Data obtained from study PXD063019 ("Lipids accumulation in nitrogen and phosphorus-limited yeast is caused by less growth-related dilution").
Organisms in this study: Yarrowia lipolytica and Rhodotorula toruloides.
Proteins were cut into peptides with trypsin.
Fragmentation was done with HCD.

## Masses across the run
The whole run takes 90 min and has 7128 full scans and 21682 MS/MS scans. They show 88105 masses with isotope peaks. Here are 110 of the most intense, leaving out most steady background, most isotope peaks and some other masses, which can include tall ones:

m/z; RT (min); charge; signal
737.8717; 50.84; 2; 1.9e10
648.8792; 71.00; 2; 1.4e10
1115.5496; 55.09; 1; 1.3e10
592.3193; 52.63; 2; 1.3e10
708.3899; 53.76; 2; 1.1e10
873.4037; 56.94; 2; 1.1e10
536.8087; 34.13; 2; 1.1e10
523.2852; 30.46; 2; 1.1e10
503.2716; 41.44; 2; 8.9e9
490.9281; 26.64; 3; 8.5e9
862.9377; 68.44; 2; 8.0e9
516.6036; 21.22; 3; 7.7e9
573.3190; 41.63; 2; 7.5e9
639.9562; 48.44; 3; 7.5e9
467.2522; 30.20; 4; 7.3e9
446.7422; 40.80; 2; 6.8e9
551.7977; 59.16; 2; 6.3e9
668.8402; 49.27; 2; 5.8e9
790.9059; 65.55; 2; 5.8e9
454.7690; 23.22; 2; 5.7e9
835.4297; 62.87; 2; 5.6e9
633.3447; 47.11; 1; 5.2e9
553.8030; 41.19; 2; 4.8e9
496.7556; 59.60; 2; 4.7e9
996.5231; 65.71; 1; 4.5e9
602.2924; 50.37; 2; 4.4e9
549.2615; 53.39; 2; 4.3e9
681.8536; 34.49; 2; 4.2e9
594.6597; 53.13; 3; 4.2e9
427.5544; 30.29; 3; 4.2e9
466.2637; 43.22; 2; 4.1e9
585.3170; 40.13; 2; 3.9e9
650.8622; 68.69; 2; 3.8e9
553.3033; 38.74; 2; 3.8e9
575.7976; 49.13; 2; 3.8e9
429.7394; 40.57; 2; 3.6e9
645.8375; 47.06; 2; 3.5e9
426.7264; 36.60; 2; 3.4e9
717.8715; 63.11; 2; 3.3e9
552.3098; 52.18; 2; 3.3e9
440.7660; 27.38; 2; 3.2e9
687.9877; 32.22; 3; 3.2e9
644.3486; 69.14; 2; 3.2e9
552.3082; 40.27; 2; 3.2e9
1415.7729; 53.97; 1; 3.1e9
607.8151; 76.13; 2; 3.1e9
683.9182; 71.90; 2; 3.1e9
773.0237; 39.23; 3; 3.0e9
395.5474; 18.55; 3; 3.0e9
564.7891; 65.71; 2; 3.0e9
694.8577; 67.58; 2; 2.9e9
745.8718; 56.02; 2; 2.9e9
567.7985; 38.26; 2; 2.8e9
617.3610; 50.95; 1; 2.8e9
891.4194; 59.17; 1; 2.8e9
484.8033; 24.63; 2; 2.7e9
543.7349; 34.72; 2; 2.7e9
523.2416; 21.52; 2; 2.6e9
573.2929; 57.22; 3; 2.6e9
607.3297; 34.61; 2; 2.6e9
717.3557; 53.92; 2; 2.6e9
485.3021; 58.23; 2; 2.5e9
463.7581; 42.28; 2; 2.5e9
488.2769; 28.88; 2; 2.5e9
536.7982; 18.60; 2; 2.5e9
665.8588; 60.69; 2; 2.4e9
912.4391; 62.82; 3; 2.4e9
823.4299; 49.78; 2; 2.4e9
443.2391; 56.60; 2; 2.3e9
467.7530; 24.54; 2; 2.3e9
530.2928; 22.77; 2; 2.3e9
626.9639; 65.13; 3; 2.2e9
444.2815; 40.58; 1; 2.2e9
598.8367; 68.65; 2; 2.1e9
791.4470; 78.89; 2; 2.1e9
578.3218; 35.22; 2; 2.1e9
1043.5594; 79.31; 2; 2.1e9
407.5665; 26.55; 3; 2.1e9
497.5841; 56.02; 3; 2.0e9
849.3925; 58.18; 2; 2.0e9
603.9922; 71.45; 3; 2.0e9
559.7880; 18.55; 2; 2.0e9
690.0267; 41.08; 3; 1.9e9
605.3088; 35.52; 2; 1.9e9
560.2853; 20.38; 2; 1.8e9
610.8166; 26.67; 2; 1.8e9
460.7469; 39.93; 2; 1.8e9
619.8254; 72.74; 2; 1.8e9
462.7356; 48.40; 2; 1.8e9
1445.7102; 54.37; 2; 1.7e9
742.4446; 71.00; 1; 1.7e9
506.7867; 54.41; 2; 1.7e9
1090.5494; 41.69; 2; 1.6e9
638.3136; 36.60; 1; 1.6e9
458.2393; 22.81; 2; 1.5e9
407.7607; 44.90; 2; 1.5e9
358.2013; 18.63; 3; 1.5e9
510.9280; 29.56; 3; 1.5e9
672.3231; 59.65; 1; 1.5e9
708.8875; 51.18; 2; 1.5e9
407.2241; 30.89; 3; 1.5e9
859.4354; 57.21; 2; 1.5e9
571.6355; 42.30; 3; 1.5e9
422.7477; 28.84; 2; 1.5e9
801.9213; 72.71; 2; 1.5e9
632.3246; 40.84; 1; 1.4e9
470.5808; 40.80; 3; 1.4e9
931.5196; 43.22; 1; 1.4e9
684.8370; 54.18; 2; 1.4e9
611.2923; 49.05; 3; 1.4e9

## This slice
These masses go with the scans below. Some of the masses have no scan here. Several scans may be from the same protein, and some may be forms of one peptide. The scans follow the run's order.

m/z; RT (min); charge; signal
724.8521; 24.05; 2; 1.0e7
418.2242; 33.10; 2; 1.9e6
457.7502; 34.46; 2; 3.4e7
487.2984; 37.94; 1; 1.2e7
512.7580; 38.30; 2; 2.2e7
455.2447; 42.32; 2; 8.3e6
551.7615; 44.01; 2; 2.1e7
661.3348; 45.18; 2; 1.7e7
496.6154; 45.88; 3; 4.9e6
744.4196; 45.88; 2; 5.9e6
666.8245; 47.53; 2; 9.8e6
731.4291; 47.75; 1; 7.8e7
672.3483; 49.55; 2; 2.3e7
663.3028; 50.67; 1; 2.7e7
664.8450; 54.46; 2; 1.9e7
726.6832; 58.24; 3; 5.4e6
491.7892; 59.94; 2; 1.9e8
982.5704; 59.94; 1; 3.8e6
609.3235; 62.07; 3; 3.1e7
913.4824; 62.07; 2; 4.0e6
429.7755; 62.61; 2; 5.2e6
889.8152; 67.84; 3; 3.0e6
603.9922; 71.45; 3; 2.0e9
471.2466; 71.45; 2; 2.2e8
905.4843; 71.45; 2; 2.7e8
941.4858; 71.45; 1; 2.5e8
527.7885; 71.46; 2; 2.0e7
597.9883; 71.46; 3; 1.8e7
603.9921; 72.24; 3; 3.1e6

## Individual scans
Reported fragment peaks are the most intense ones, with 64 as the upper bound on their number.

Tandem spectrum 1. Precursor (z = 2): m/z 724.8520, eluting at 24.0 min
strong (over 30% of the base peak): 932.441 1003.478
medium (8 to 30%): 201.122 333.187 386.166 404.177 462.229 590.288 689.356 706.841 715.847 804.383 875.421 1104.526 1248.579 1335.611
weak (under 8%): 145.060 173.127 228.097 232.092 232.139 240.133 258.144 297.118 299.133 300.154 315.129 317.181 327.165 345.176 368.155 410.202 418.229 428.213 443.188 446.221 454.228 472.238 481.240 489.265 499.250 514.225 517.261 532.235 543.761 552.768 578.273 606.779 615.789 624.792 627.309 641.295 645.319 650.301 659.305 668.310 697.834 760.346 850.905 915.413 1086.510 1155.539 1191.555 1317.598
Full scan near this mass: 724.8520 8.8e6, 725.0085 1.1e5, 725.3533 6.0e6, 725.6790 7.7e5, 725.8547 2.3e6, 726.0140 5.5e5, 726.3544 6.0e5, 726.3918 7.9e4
Marked peaks:
145.060,internal-SG
173.127,a2
201.122,b2
232.092,internal-SGS
232.139,y2
240.133,b3-H2O
258.144,b3
315.129,internal-AGAD
317.181,a4
327.165,b4-H2O
333.187,y3
345.176,b4
418.229,a5
428.213,b5-H2O
446.221,b5
462.229,y4
489.265,a6
499.250,b6-H2O
517.261,b6
543.761,y11-H2O 2+
552.768,y11 2+
590.288,y5
615.789,y13-H2O 2+
624.792,y13 2+
627.309,b8-H2O
645.319,b8
659.305,y14-H2O 2+
668.310,y14 2+
689.356,y6
715.847,prec-H2O 2+
760.346,b9
804.383,y7
875.421,y8
915.413,y9-NH3
932.441,y9
1003.478,y10
1086.510,y11-H2O
1104.526,y11
1191.555,y12
1248.579,y13
1317.598,y14-H2O
1335.611,y14
Putative peptide: ISGSTAGADVQETGR, 99%
Source protein: ATP synthase subunit alpha (AAT19DRAFT_16359, A0A2T0A358)

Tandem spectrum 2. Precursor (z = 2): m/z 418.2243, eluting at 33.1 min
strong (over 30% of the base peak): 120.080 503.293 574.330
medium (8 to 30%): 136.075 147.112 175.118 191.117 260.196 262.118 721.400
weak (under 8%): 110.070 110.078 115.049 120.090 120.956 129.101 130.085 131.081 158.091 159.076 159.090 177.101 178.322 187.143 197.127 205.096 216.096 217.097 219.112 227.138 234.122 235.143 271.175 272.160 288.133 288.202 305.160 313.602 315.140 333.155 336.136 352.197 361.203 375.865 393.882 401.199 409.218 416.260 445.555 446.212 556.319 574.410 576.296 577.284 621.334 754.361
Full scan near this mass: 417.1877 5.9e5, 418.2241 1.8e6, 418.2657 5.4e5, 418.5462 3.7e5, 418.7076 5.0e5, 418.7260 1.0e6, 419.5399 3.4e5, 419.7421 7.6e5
Marked peaks:
115.049,b2
120.080,immonium F
131.081,internal-AS-CO
158.091,y1-NH3
159.076,internal-AS
175.118,y1
177.101,internal-GF-CO
191.117,internal-FA-CO
205.096,internal-GF
216.096,internal-SQ
219.112,internal-FA
234.122,a3
262.118,b3
271.175,y2-NH3
288.202,y2
305.160,a4
333.155,b4
352.197,y6-H2O 2+
361.203,y6 2+
409.218,prec-H2O 2+
416.260,y3
503.293,y4
556.319,y5-H2O
574.330,y5
721.400,y6
Putative peptide: GGFASQLR, 99%
Source protein: RHTO0S20e01662g1_1 (RHTO0S_20e01662g, A0A061BFN0)

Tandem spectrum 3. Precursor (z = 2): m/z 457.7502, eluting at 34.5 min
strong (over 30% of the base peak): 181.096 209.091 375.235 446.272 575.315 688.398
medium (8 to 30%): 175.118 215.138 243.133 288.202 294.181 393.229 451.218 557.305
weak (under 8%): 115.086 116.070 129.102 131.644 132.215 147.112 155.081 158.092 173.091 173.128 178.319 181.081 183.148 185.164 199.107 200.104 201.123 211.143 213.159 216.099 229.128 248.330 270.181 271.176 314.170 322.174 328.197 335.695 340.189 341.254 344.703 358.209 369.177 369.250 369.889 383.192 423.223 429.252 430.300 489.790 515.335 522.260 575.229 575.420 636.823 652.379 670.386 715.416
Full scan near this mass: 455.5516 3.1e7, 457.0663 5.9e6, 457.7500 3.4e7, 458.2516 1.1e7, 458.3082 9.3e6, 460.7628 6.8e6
Marked peaks:
158.092,y1-NH3
173.128,internal-SI-CO
175.118,y1
183.148,internal-PI-CO
199.107,a2
201.123,internal-SI
209.091,b2-H2O
211.143,internal-PI
215.138,internal-IE-CO
243.133,internal-IE
271.176,y2-NH3
288.202,y2
314.170,internal-IEA
322.174,b3-H2O
335.695,y6-H2O 2+
340.189,b3
344.703,y6 2+
358.209,y3-NH3
375.235,y3
393.229,y7 2+
446.272,y4
451.218,b4-H2O
522.260,b5-H2O
557.305,y5-H2O
575.315,y5
670.386,y6-H2O
688.398,y6
Putative peptide: EPIEASIR, 99%
Source protein: acetylglutamate kinase (FGENESH: predicted gene_10.67, A0A0K3CIA0)

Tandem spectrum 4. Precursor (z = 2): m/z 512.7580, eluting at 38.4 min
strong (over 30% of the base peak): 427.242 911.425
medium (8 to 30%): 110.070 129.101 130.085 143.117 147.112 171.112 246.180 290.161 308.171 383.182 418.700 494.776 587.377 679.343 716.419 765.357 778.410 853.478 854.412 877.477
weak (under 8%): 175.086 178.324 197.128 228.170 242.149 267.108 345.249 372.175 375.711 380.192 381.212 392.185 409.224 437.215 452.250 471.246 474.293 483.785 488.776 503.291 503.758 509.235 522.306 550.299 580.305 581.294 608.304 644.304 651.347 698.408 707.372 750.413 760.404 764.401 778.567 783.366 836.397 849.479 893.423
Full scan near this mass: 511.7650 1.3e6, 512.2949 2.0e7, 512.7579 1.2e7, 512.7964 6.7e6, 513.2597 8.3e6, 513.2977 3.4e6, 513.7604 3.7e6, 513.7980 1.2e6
Marked peaks:
129.101,y1-H2O
130.085,y1-NH3
143.117,a2
147.112,y1
171.112,b2
242.149,b3
381.212,y3
383.182,y6-H2O 2+
392.185,y6 2+
418.700,y7-H2O 2+
452.250,y4
503.758,prec-H2O 2+
581.294,y5
644.304,b6
765.357,y6-H2O
783.366,y6
836.397,y7-H2O
854.412,y7
893.423,y8-H2O
911.425,y8
Putative peptide: IGAW(ox)EASFK, 90%
Source protein: ATP synthase subunit alpha (AAT19DRAFT_16359, A0A2T0A358)

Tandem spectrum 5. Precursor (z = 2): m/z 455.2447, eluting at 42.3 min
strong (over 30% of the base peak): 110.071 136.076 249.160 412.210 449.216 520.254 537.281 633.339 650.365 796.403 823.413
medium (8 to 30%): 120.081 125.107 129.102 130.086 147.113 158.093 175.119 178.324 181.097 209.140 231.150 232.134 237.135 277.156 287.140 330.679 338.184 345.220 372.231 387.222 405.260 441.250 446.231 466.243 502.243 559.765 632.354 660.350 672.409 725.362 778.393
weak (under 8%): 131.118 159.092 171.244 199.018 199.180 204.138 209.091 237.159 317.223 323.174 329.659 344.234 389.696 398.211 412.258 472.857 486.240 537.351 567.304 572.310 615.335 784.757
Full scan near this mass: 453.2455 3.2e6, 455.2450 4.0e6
Marked peaks: no assignments
Putative peptide: none found

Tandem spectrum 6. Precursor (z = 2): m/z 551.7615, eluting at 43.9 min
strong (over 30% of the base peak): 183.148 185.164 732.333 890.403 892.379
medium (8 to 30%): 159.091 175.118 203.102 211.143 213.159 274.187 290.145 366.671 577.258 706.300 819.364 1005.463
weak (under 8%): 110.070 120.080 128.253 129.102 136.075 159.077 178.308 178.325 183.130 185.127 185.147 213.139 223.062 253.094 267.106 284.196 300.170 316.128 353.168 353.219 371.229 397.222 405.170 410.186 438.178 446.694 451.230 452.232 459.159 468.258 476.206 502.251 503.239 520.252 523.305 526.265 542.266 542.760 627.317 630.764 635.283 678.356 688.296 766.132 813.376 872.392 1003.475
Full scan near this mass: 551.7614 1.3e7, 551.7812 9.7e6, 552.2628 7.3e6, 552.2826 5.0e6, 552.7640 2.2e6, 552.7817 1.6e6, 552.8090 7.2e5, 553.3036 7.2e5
Marked peaks:
159.091,immonium W
175.118,y1
183.148,a2
211.143,b2
290.145,y2
300.170,internal-LW
316.128,internal-WE
397.222,b3
405.170,y3
438.178,y7-NH3 2+
446.694,y7 2+
476.206,y4
503.239,y8 2+
526.265,b4
542.760,prec-H2O 2+
577.258,y5
627.317,b5
688.296,y6-H2O
706.300,y6
813.376,b7
892.379,y7
1005.463,y8
Putative peptide: PLWETADDR, 99%
Source protein: BY PROTMAP: gi|472580420|gb|EMS18224.1| inositol/phosphatidylinositol phosphatase [Rhodosporidium toruloides NP11] gi|647403672|emb|CDR49756.1| RHTO0S32e00188g1_1 [Rhodosporidium toruloides] (FGENESH: predicted gene_16.26, A0A0K3CND0)

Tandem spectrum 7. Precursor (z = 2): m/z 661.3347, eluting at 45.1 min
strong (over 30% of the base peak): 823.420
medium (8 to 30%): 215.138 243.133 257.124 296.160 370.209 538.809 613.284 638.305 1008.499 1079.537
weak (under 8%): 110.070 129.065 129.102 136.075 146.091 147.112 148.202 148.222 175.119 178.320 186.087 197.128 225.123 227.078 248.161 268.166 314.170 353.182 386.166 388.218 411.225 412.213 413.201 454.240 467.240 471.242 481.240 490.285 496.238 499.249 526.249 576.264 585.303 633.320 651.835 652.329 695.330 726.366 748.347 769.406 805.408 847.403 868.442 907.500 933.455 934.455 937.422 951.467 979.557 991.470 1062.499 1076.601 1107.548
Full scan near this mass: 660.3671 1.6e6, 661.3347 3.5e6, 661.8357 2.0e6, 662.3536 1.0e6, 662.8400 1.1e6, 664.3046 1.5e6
Marked peaks:
129.065,internal-AG
129.102,y1-H2O
136.075,immonium Y
147.112,y1
186.087,internal-GQ
215.138,a2
225.123,b2-H2O
243.133,b2
248.161,y2
257.124,internal-AGQ
296.160,b3-H2O
314.170,b3
353.182,b4-H2O
370.209,internal-LAGQ
411.225,y3
412.213,y7 2+
413.201,internal-PLSD
467.240,y8-H2O 2+
481.240,b5-H2O
496.238,y9-NH3 2+
499.249,b5
526.249,y4
576.264,internal-PLSDY
613.284,y5
652.329,prec-H2O 2+
726.366,y6
805.408,y7-H2O
823.420,y7
933.455,y8-H2O
934.455,y8-NH3
951.467,y8
991.470,y9-NH3
1008.499,y9
1062.499,y10-NH3
1079.537,y10
Putative peptide: ELAGQPLSDYTK, 99%
Source protein: acetylglutamate kinase (FGENESH: predicted gene_10.67, A0A0K3CIA0)

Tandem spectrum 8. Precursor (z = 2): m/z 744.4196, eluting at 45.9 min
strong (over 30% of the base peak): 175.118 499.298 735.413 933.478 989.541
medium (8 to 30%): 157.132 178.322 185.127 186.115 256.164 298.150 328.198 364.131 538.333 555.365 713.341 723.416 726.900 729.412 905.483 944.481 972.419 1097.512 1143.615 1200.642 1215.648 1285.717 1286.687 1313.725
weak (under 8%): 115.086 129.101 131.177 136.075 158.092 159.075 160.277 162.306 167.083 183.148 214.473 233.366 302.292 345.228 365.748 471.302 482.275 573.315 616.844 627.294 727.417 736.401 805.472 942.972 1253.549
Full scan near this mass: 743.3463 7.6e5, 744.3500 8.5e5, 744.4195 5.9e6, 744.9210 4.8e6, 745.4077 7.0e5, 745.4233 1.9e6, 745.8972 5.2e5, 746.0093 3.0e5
Marked peaks:
136.075,immonium Y
157.132,a2
158.092,y1-NH3
159.075,internal-AS
175.118,y1
185.127,b2
256.164,b3
328.198,y3-NH3
345.228,y3
471.302,a5
482.275,b5-NH3
499.298,b5
538.333,y5-NH3
555.365,y5
573.315,y10 2+
616.844,y11 2+
735.413,prec-H2O 2+
805.472,y7
905.483,a9
933.478,b9
989.541,y9
1143.615,b11
1200.642,b12
1215.648,y11-NH3
1285.717,y12-H2O
1286.687,y12-NH3
1313.725,b13
Putative peptide: AIASRPSSYPLGLR, 99%
Source protein: Methyltransferase domain-containing protein (FGENESH: predicted gene_6.210, A0A0K3CFT1)

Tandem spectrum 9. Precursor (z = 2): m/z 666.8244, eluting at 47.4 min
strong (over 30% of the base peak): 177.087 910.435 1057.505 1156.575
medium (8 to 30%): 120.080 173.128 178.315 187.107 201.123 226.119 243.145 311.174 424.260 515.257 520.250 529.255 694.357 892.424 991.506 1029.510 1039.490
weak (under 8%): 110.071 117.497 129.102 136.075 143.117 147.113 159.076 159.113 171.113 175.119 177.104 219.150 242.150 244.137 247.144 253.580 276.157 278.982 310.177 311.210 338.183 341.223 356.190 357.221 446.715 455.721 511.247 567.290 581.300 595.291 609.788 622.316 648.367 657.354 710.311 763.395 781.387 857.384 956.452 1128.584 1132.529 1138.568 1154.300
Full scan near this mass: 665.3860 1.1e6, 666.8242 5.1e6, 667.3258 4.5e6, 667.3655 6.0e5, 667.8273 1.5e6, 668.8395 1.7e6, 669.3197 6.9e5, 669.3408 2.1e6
Marked peaks:
110.071,immonium H
120.080,immonium F
159.076,y2-H2O
159.113,internal-VS-CO
173.128,a2
177.087,y2
187.107,internal-VS
201.123,b2
219.150,internal-FV-CO
247.144,internal-FV
276.157,y3
311.174,b3-H2O
446.715,b8-H2O 2+
455.721,b8 2+
520.250,b9-H2O 2+
529.255,b9 2+
567.290,a5
595.291,b5
694.357,b6
781.387,b7
892.424,b8-H2O
910.435,b8
1029.510,a9
1039.490,b9-H2O
1057.505,b9
1128.584,a10
1132.529,y10
1138.568,b10-H2O
1156.575,b10
Putative peptide: TVQEHVSQ(deam)FVSA, 99%
Source protein: ATP synthase subunit alpha (AAT19DRAFT_16359, A0A2T0A358)

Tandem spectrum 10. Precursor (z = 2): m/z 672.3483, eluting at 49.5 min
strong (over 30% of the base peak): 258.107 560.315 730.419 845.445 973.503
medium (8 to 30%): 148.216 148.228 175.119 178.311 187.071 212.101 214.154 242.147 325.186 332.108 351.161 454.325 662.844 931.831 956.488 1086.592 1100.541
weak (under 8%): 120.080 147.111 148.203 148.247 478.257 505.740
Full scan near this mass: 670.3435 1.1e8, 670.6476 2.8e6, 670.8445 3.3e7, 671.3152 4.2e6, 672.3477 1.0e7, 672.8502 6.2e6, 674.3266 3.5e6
Marked peaks:
175.119,y1
187.071,b2
214.154,internal-LQ-CO
242.147,internal-LQ
258.107,b3
560.315,y5
730.419,y7
845.445,y8
973.503,y9
1086.592,y10
Putative peptide: EGALQDGINSAIR, 99%
Source protein: BY PROTMAP: gi|472580420|gb|EMS18224.1| inositol/phosphatidylinositol phosphatase [Rhodosporidium toruloides NP11] gi|647403672|emb|CDR49756.1| RHTO0S32e00188g1_1 [Rhodosporidium toruloides] (FGENESH: predicted gene_16.26, A0A0K3CND0)

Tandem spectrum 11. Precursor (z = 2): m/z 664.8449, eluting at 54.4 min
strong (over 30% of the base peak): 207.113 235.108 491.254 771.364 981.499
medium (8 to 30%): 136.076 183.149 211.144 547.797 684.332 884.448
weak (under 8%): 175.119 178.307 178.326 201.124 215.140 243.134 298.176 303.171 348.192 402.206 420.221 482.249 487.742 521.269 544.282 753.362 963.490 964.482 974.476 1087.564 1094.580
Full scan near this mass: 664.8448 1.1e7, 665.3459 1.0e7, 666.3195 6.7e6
Marked peaks:
136.076,immonium Y
175.119,y1
183.149,internal-LP-CO
201.124,internal-IS
207.113,a2
211.144,internal-LP
235.108,b2
298.176,internal-PIS
348.192,b3
402.206,y4-H2O
420.221,y4
482.249,y9-H2O 2+
491.254,y9 2+
521.269,y5
547.797,y10 2+
684.332,y6
771.364,y7
884.448,y8
963.490,y9-H2O
964.482,y9-NH3
981.499,y9
1094.580,y10
Putative peptide: AYLPISYTSSAR, 99%
Source protein: acetylglutamate kinase (FGENESH: predicted gene_10.67, A0A0K3CIA0)

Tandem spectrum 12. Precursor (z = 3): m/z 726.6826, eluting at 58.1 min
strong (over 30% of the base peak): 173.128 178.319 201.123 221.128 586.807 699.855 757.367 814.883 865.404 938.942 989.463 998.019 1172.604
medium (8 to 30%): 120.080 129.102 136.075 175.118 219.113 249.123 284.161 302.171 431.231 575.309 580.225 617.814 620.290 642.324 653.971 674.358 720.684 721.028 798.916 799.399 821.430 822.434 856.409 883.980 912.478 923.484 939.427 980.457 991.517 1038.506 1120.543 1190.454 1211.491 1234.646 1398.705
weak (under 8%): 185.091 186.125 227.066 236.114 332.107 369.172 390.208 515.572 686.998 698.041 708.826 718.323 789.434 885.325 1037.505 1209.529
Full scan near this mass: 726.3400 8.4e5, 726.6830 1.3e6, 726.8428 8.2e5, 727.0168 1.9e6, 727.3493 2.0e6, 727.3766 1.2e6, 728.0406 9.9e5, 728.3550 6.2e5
Marked peaks:
120.080,immonium F
136.075,immonium Y
173.128,a2
175.118,y1
201.123,b2
221.128,internal-TF-CO
249.123,internal-TF
284.161,b3-H2O
302.171,b3
332.107,internal-TDD
431.231,b4-H2O
575.309,y5
586.807,y10 2+
642.324,y11-H2O 2+
699.855,y12 2+
720.684,prec-H2O 3+
757.367,y13 2+
799.399,y7
814.883,y14 2+
856.409,y15-H2O 2+
865.404,y15 2+
912.478,y8
938.942,y16 2+
980.457,y17-H2O 2+
989.463,y17 2+
1172.604,y10
1398.705,y12
Putative peptide: TVTFTDDPEPYLSHETVAR, 99%
Source protein: COP9 signalosome complex subunit 3 (FGENESH: predicted gene_10.260, A0A0K3CLH6)

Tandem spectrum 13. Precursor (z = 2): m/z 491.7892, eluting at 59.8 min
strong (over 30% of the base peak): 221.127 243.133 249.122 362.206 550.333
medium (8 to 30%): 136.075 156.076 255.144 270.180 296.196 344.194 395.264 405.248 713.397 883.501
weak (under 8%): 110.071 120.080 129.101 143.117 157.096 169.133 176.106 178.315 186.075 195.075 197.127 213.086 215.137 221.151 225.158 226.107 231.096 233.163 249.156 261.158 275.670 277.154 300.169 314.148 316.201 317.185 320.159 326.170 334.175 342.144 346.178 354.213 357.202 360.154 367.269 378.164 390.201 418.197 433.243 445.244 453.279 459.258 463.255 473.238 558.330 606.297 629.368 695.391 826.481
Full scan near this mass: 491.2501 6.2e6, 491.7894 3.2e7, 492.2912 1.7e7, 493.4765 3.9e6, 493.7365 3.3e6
Marked peaks:
110.071,immonium H
129.101,a2
136.075,immonium Y
156.076,y1
157.096,b2
255.144,y2
270.180,b3
275.670,y5 2+
296.196,internal-PVV
334.175,internal-GLY
354.213,y3
357.202,y6 2+
395.264,internal-PVVV
405.248,a4
433.243,b4
453.279,y4
459.258,internal-YPVV
550.333,y5
629.368,b6
713.397,y6
826.481,y7
883.501,y8
Putative peptide: VGLYPVVVH, 99%
Source protein: acetylglutamate kinase (FGENESH: predicted gene_10.67, A0A0K3CIA0)

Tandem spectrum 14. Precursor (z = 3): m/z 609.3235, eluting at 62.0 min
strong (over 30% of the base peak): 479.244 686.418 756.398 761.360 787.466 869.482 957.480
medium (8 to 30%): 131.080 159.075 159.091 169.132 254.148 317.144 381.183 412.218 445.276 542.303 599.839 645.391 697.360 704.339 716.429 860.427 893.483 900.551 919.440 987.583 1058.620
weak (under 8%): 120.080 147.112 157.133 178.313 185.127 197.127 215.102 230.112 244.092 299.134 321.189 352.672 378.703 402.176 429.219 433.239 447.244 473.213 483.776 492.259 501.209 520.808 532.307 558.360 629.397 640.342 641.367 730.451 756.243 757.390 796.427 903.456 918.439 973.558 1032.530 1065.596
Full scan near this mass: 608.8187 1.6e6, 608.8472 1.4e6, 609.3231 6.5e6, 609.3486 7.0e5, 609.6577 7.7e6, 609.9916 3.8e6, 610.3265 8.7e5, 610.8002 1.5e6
Marked peaks:
169.132,internal-PV-CO
197.127,internal-PV
215.102,internal-VD
254.148,internal-PVG
321.189,b6 2+
352.672,y6 2+
378.703,b7 2+
381.183,y7 2+
429.219,b4
447.244,y9-CH4SO 2+
479.244,y9 2+
483.776,b9 2+
492.259,y4
542.303,b5
640.342,y6-CH4SO
641.367,b6
697.360,y7-CH4SO
704.339,y6
756.398,b7
761.360,y7
796.427,y8-CH4SO
860.427,y8
869.482,b8
893.483,y9-CH4SO
957.480,y9
1065.596,b10
Putative peptide: RTGNIVDIPVGPDM(ox)LGR, 99%
Source protein: ATP synthase subunit alpha (AAT19DRAFT_16359, A0A2T0A358)
Looks chimeric with: SAASLTGALGGALK (2+), giving y1 147.112, b2 159.075, b3 230.112, b4 317.144, y5 445.276, y6 558.360, y7 629.397, y8 686.418, y9 787.466, y10 900.551, y11 987.583, y12 1058.620

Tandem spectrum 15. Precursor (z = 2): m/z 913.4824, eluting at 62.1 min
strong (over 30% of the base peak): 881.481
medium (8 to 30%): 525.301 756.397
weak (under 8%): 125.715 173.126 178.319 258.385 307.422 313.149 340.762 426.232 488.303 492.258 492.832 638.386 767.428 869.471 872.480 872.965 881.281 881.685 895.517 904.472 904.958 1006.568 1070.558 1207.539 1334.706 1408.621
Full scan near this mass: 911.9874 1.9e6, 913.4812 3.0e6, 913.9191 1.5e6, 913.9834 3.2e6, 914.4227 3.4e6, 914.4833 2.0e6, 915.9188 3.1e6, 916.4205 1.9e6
Same neutral mass as scan 14, in a different charge state and at about the same time. Shared peaks include scan 14's b7, b8 and y4.
Marked peaks:
426.232,b8-H2O 2+
492.258,y4
756.397,b7
869.471,b8
881.481,prec-CH4SO 2+
904.472,prec-H2O 2+
904.958,prec-NH3 2+
1006.568,y10-CH4SO
1070.558,y10
1334.706,b13
Putative peptide: RTGNIVDIPVGPDM(ox)LGR, 60%
Source protein: ATP synthase subunit alpha (AAT19DRAFT_16359, A0A2T0A358), if the peptide is right

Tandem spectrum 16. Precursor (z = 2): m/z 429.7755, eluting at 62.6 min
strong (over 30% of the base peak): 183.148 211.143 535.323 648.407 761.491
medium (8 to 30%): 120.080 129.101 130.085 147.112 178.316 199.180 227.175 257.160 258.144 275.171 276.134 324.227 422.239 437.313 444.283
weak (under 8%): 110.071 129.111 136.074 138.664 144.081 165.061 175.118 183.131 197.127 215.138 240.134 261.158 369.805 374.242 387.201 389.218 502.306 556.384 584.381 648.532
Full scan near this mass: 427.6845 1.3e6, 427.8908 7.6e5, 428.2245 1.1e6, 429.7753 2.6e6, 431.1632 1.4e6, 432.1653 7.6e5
Marked peaks:
120.080,immonium F
129.101,y1-H2O
130.085,y1-NH3
147.112,y1
183.148,a2
199.180,internal-LI-CO
211.143,b2
227.175,internal-LI
257.160,y2-H2O
258.144,y2-NH3
261.158,internal-LF
275.171,y2
276.134,internal-FQ
324.227,b3
374.242,internal-ILF
389.218,internal-LFQ
422.239,y3
437.313,b4
535.323,y4
556.384,a5
584.381,b5
648.407,y5
761.491,y6
Putative peptide: PLILFQK, 99%
Source protein: FGENESH: predicted gene_9.96 protein (FGENESH: predicted gene_9.96, A0A0K3CGS1)

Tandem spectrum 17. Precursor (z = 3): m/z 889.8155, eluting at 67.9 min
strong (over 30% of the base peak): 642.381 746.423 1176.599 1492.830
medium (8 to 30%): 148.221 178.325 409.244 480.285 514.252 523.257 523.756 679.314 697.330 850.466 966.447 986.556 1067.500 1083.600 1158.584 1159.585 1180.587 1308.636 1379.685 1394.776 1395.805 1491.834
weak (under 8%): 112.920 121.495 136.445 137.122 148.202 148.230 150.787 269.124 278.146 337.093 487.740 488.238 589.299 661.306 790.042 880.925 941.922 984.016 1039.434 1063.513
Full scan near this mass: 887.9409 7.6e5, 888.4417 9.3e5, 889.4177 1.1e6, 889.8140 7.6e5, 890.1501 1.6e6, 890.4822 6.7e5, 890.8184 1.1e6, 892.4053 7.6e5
Marked peaks:
409.244,internal-PPIT
487.740,b10-H2O 2+
523.257,b11-H2O 2+
523.756,b11-NH3 2+
642.381,y6
679.314,b7-H2O
697.330,b7
746.423,y15 2+
986.556,y10
1063.513,b11
1083.600,y11
1158.584,b12-H2O
1159.585,b12-NH3
1176.599,b12
1394.776,y14
1491.834,y15
1492.830,y15 M+1
Putative peptide: QHSTATAPPTALPPITPSSAVPPSLTK, 90%
Source protein: Protein kinase domain-containing protein (FGENESH: predicted gene_14.36, A0A0K3CQ70)

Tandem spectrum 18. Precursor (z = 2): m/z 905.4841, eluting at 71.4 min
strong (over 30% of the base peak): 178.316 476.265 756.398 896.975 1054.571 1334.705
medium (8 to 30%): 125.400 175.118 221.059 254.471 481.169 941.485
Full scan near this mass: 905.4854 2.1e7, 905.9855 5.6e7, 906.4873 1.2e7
Compared with scan 14, this peptide measures about 16.00 Da lighter. Recurring here: that scan's b7. Shifted by that mass: that scan's y4 to 476.265, y9 to 941.485.
Marked peaks:
175.118,y1
476.265,y4
756.398,b7
896.975,prec-NH3 2+
941.485,y9
1054.571,y10
1334.705,b13
Putative peptide: RTGNIVDIPVGPDMLGR, 90%
Source protein: ATP synthase subunit alpha (AAT19DRAFT_16359, A0A2T0A358)

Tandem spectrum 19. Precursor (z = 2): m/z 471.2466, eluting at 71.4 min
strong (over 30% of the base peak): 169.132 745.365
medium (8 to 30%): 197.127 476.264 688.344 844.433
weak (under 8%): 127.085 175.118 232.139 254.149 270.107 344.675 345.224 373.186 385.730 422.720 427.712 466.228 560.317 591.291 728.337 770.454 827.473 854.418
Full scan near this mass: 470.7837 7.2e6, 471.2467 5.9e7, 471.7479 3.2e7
Against scan 18, this peptide measures about 868.48 Da lighter. The two peak together, so the shorter may have broken off the longer in the ion source. Shared peaks include that scan's y1 and y4. Shifted by that mass: that scan's b13 to 466.228 (b5 here).
Marked peaks:
169.132,a2
175.118,y1
197.127,b2
232.139,y2
254.149,b3
270.107,internal-GPD
344.675,y6 2+
345.224,y3
373.186,y7 2+
422.720,y8 2+
466.228,b5
476.264,y4
591.291,y5
688.344,y6
728.337,y7-NH3
745.365,y7
844.433,y8
Putative peptide: PVGPDMLGR, 99%
Source protein: ATP synthase subunit alpha (AAT19DRAFT_16359, A0A2T0A358)

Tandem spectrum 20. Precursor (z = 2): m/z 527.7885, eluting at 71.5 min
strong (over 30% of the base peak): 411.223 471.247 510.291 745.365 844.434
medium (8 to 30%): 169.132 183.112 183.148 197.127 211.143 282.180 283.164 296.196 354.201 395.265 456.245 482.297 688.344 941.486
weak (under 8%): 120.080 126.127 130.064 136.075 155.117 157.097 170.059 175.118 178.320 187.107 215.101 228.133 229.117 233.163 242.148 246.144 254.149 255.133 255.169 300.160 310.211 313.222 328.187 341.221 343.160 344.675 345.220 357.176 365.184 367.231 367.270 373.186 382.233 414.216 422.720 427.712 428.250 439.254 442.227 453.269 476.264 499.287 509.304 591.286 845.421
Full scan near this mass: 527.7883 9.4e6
Relative to scan 19, the neutral mass is about 113.08 Da heavier. The two peak together, so the shorter may have broken off the longer in the ion source. Shared peaks include scan 19's y4, y5, y6, y6 2+, y7, y7 2+, y8 and y8 2+. Shifted by that mass: scan 19's b2 to 310.211 (b3 here), b3 to 367.231 (b4 here).
Marked peaks:
157.097,internal-VG
169.132,internal-PV-CO
175.118,y1
183.148,a2
197.127,internal-PV
211.143,b2
254.149,internal-PVG
310.211,b3
344.675,y6 2+
345.220,y3
367.231,b4
373.186,y7 2+
422.720,y8 2+
471.247,y9 2+
476.264,y4
591.286,y5
688.344,y6
745.365,y7
844.434,y8
941.486,y9
Putative peptide: IPVGPDMLGR, 99%
Source protein: ATP synthase subunit alpha (AAT19DRAFT_16359, A0A2T0A358)

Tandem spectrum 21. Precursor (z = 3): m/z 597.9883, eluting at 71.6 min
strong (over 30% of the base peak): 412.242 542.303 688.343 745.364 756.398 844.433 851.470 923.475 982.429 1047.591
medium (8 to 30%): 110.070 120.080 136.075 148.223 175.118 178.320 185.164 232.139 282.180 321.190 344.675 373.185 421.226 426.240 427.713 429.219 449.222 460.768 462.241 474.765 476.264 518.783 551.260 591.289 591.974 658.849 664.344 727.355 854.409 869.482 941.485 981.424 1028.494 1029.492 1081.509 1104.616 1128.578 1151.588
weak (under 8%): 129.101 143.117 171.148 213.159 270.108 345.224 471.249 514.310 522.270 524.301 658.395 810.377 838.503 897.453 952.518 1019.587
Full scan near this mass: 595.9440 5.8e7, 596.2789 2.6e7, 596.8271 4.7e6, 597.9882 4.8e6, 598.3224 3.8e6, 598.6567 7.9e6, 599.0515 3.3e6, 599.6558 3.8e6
Marked peaks: no assignments
Putative peptide: no reliable match

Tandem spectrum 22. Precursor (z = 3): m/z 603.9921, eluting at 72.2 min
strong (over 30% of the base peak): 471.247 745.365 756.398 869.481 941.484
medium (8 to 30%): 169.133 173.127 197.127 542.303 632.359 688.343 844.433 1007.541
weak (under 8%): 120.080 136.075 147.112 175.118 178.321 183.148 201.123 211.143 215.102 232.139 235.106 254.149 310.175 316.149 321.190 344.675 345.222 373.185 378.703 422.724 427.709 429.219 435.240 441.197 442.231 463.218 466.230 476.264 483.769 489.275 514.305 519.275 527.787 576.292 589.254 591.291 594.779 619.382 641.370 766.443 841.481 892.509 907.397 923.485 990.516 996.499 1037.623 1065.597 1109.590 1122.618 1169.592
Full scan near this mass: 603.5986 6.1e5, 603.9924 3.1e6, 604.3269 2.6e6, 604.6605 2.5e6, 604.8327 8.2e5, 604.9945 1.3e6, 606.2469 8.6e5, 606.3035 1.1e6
Same neutral mass as scan 18, at another charge. Recurring here: scan 18's b7, y1, y4 and y9.
Marked peaks:
169.133,internal-PV-CO
175.118,y1
183.148,internal-IP-CO
197.127,internal-PV
211.143,internal-IP
215.102,internal-VD
232.139,y2
254.149,internal-PVG
321.190,b6 2+
344.675,y6 2+
345.222,y3
373.185,y7 2+
378.703,b7 2+
422.724,y8 2+
429.219,b4
435.240,b8 2+
442.231,internal-NIVD
466.230,internal-PVGPD
471.247,y9 2+
476.264,y4
483.769,b9 2+
514.305,a5
519.275,y10-NH3 2+
527.787,y10 2+
542.303,b5
576.292,y11-H2O 2+
591.291,y5
641.370,b6
688.343,y6
745.365,y7
756.398,b7
841.481,a8
844.433,y8
869.481,b8
941.484,y9
1065.597,b10
1122.618,b11
1169.592,y11
Putative peptide: RTGNIVDIPVGPDMLGR, 99%
Source protein: ATP synthase subunit alpha (AAT19DRAFT_16359, A0A2T0A358)

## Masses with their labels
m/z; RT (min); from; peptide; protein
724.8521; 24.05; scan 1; ISGSTAGADVQETGR; ATP synthase subunit alpha (A0A2T0A358)
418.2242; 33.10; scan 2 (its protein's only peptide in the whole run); GGFASQLR; RHTO0S20e01662g1_1 (A0A061BFN0) (rests on one peptide)
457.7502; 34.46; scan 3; EPIEASIR; acetylglutamate kinase (A0A0K3CIA0)
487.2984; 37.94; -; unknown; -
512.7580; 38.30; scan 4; IGAW(ox)EASFK; ATP synthase subunit alpha (A0A2T0A358)
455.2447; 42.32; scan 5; unknown; -
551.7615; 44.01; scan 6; PLWETADDR; BY PROTMAP: gi|472580420|gb|EMS18224.1| inositol/phosphatidylinositol phosphatase [Rhodosporidium toruloides NP11] gi|647403672|emb|CDR49756.1| RHTO0S32e00188g1_1 [Rhodosporidium toruloides] (A0A0K3CND0)
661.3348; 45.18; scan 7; ELAGQPLSDYTK; acetylglutamate kinase (A0A0K3CIA0)
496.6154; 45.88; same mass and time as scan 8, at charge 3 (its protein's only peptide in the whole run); AIASRPSSYPLGLR; Methyltransferase domain-containing protein (A0A0K3CFT1) (rests on one peptide)
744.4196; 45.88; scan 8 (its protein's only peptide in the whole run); AIASRPSSYPLGLR; Methyltransferase domain-containing protein (A0A0K3CFT1) (rests on one peptide)
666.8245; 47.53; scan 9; TVQEHVSQ(deam)FVSA; ATP synthase subunit alpha (A0A2T0A358)
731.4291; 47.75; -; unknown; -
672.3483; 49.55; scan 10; EGALQDGINSAIR; BY PROTMAP: gi|472580420|gb|EMS18224.1| inositol/phosphatidylinositol phosphatase [Rhodosporidium toruloides NP11] gi|647403672|emb|CDR49756.1| RHTO0S32e00188g1_1 [Rhodosporidium toruloides] (A0A0K3CND0)
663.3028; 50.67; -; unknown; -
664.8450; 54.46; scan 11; AYLPISYTSSAR; acetylglutamate kinase (A0A0K3CIA0)
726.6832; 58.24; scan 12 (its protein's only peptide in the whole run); TVTFTDDPEPYLSHETVAR; COP9 signalosome complex subunit 3 (A0A0K3CLH6) (rests on one peptide)
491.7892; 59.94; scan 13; VGLYPVVVH; acetylglutamate kinase (A0A0K3CIA0)
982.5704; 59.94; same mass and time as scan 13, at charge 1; VGLYPVVVH; acetylglutamate kinase (A0A0K3CIA0)
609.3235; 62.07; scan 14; RTGNIVDIPVGPDM(ox)LGR; ATP synthase subunit alpha (A0A2T0A358)
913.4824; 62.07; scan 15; RTGNIVDIPVGPDM(ox)LGR (uncertain); ATP synthase subunit alpha (A0A2T0A358), if the peptide is right
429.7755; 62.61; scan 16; PLILFQK; FGENESH: predicted gene_9.96 protein (A0A0K3CGS1)
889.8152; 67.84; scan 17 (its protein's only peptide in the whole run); QHSTATAPPTALPPITPSSAVPPSLTK; Protein kinase domain-containing protein (A0A0K3CQ70) (rests on one peptide)
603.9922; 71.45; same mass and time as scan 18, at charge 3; RTGNIVDIPVGPDMLGR; ATP synthase subunit alpha (A0A2T0A358)
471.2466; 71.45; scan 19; PVGPDMLGR; ATP synthase subunit alpha (A0A2T0A358)
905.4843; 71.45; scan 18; RTGNIVDIPVGPDMLGR; ATP synthase subunit alpha (A0A2T0A358)
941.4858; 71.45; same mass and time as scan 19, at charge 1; PVGPDMLGR; ATP synthase subunit alpha (A0A2T0A358)
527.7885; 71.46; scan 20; IPVGPDMLGR; ATP synthase subunit alpha (A0A2T0A358)
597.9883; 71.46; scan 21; unknown; -
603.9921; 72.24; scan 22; RTGNIVDIPVGPDMLGR; ATP synthase subunit alpha (A0A2T0A358)

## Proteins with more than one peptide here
- Scans 1, 4, 9, 14, 18, 19, 20 and 22: 6 peptides of ATP synthase subunit alpha (AAT19DRAFT_16359, A0A2T0A358). These scans cover residues 42-56, 116-132, 487-495 and 524-535 of its 535 residues. Scan 15 may belong here too.
- Scans 3, 7, 11 and 13: 4 peptides of acetylglutamate kinase (FGENESH: predicted gene_10.67, A0A0K3CIA0). These scans cover residues 133-141, 227-234, 516-527 and 607-618 of its 909 residues.
- Scans 6 and 10: 2 peptides of BY PROTMAP: gi|472580420|gb|EMS18224.1| inositol/phosphatidylinositol phosphatase [Rhodosporidium toruloides NP11] gi|647403672|emb|CDR49756.1| RHTO0S32e00188g1_1 [Rhodosporidium toruloides] (FGENESH: predicted gene_16.26, A0A0K3CND0). These scans cover residues 150-158 and 486-498 of its 658 residues.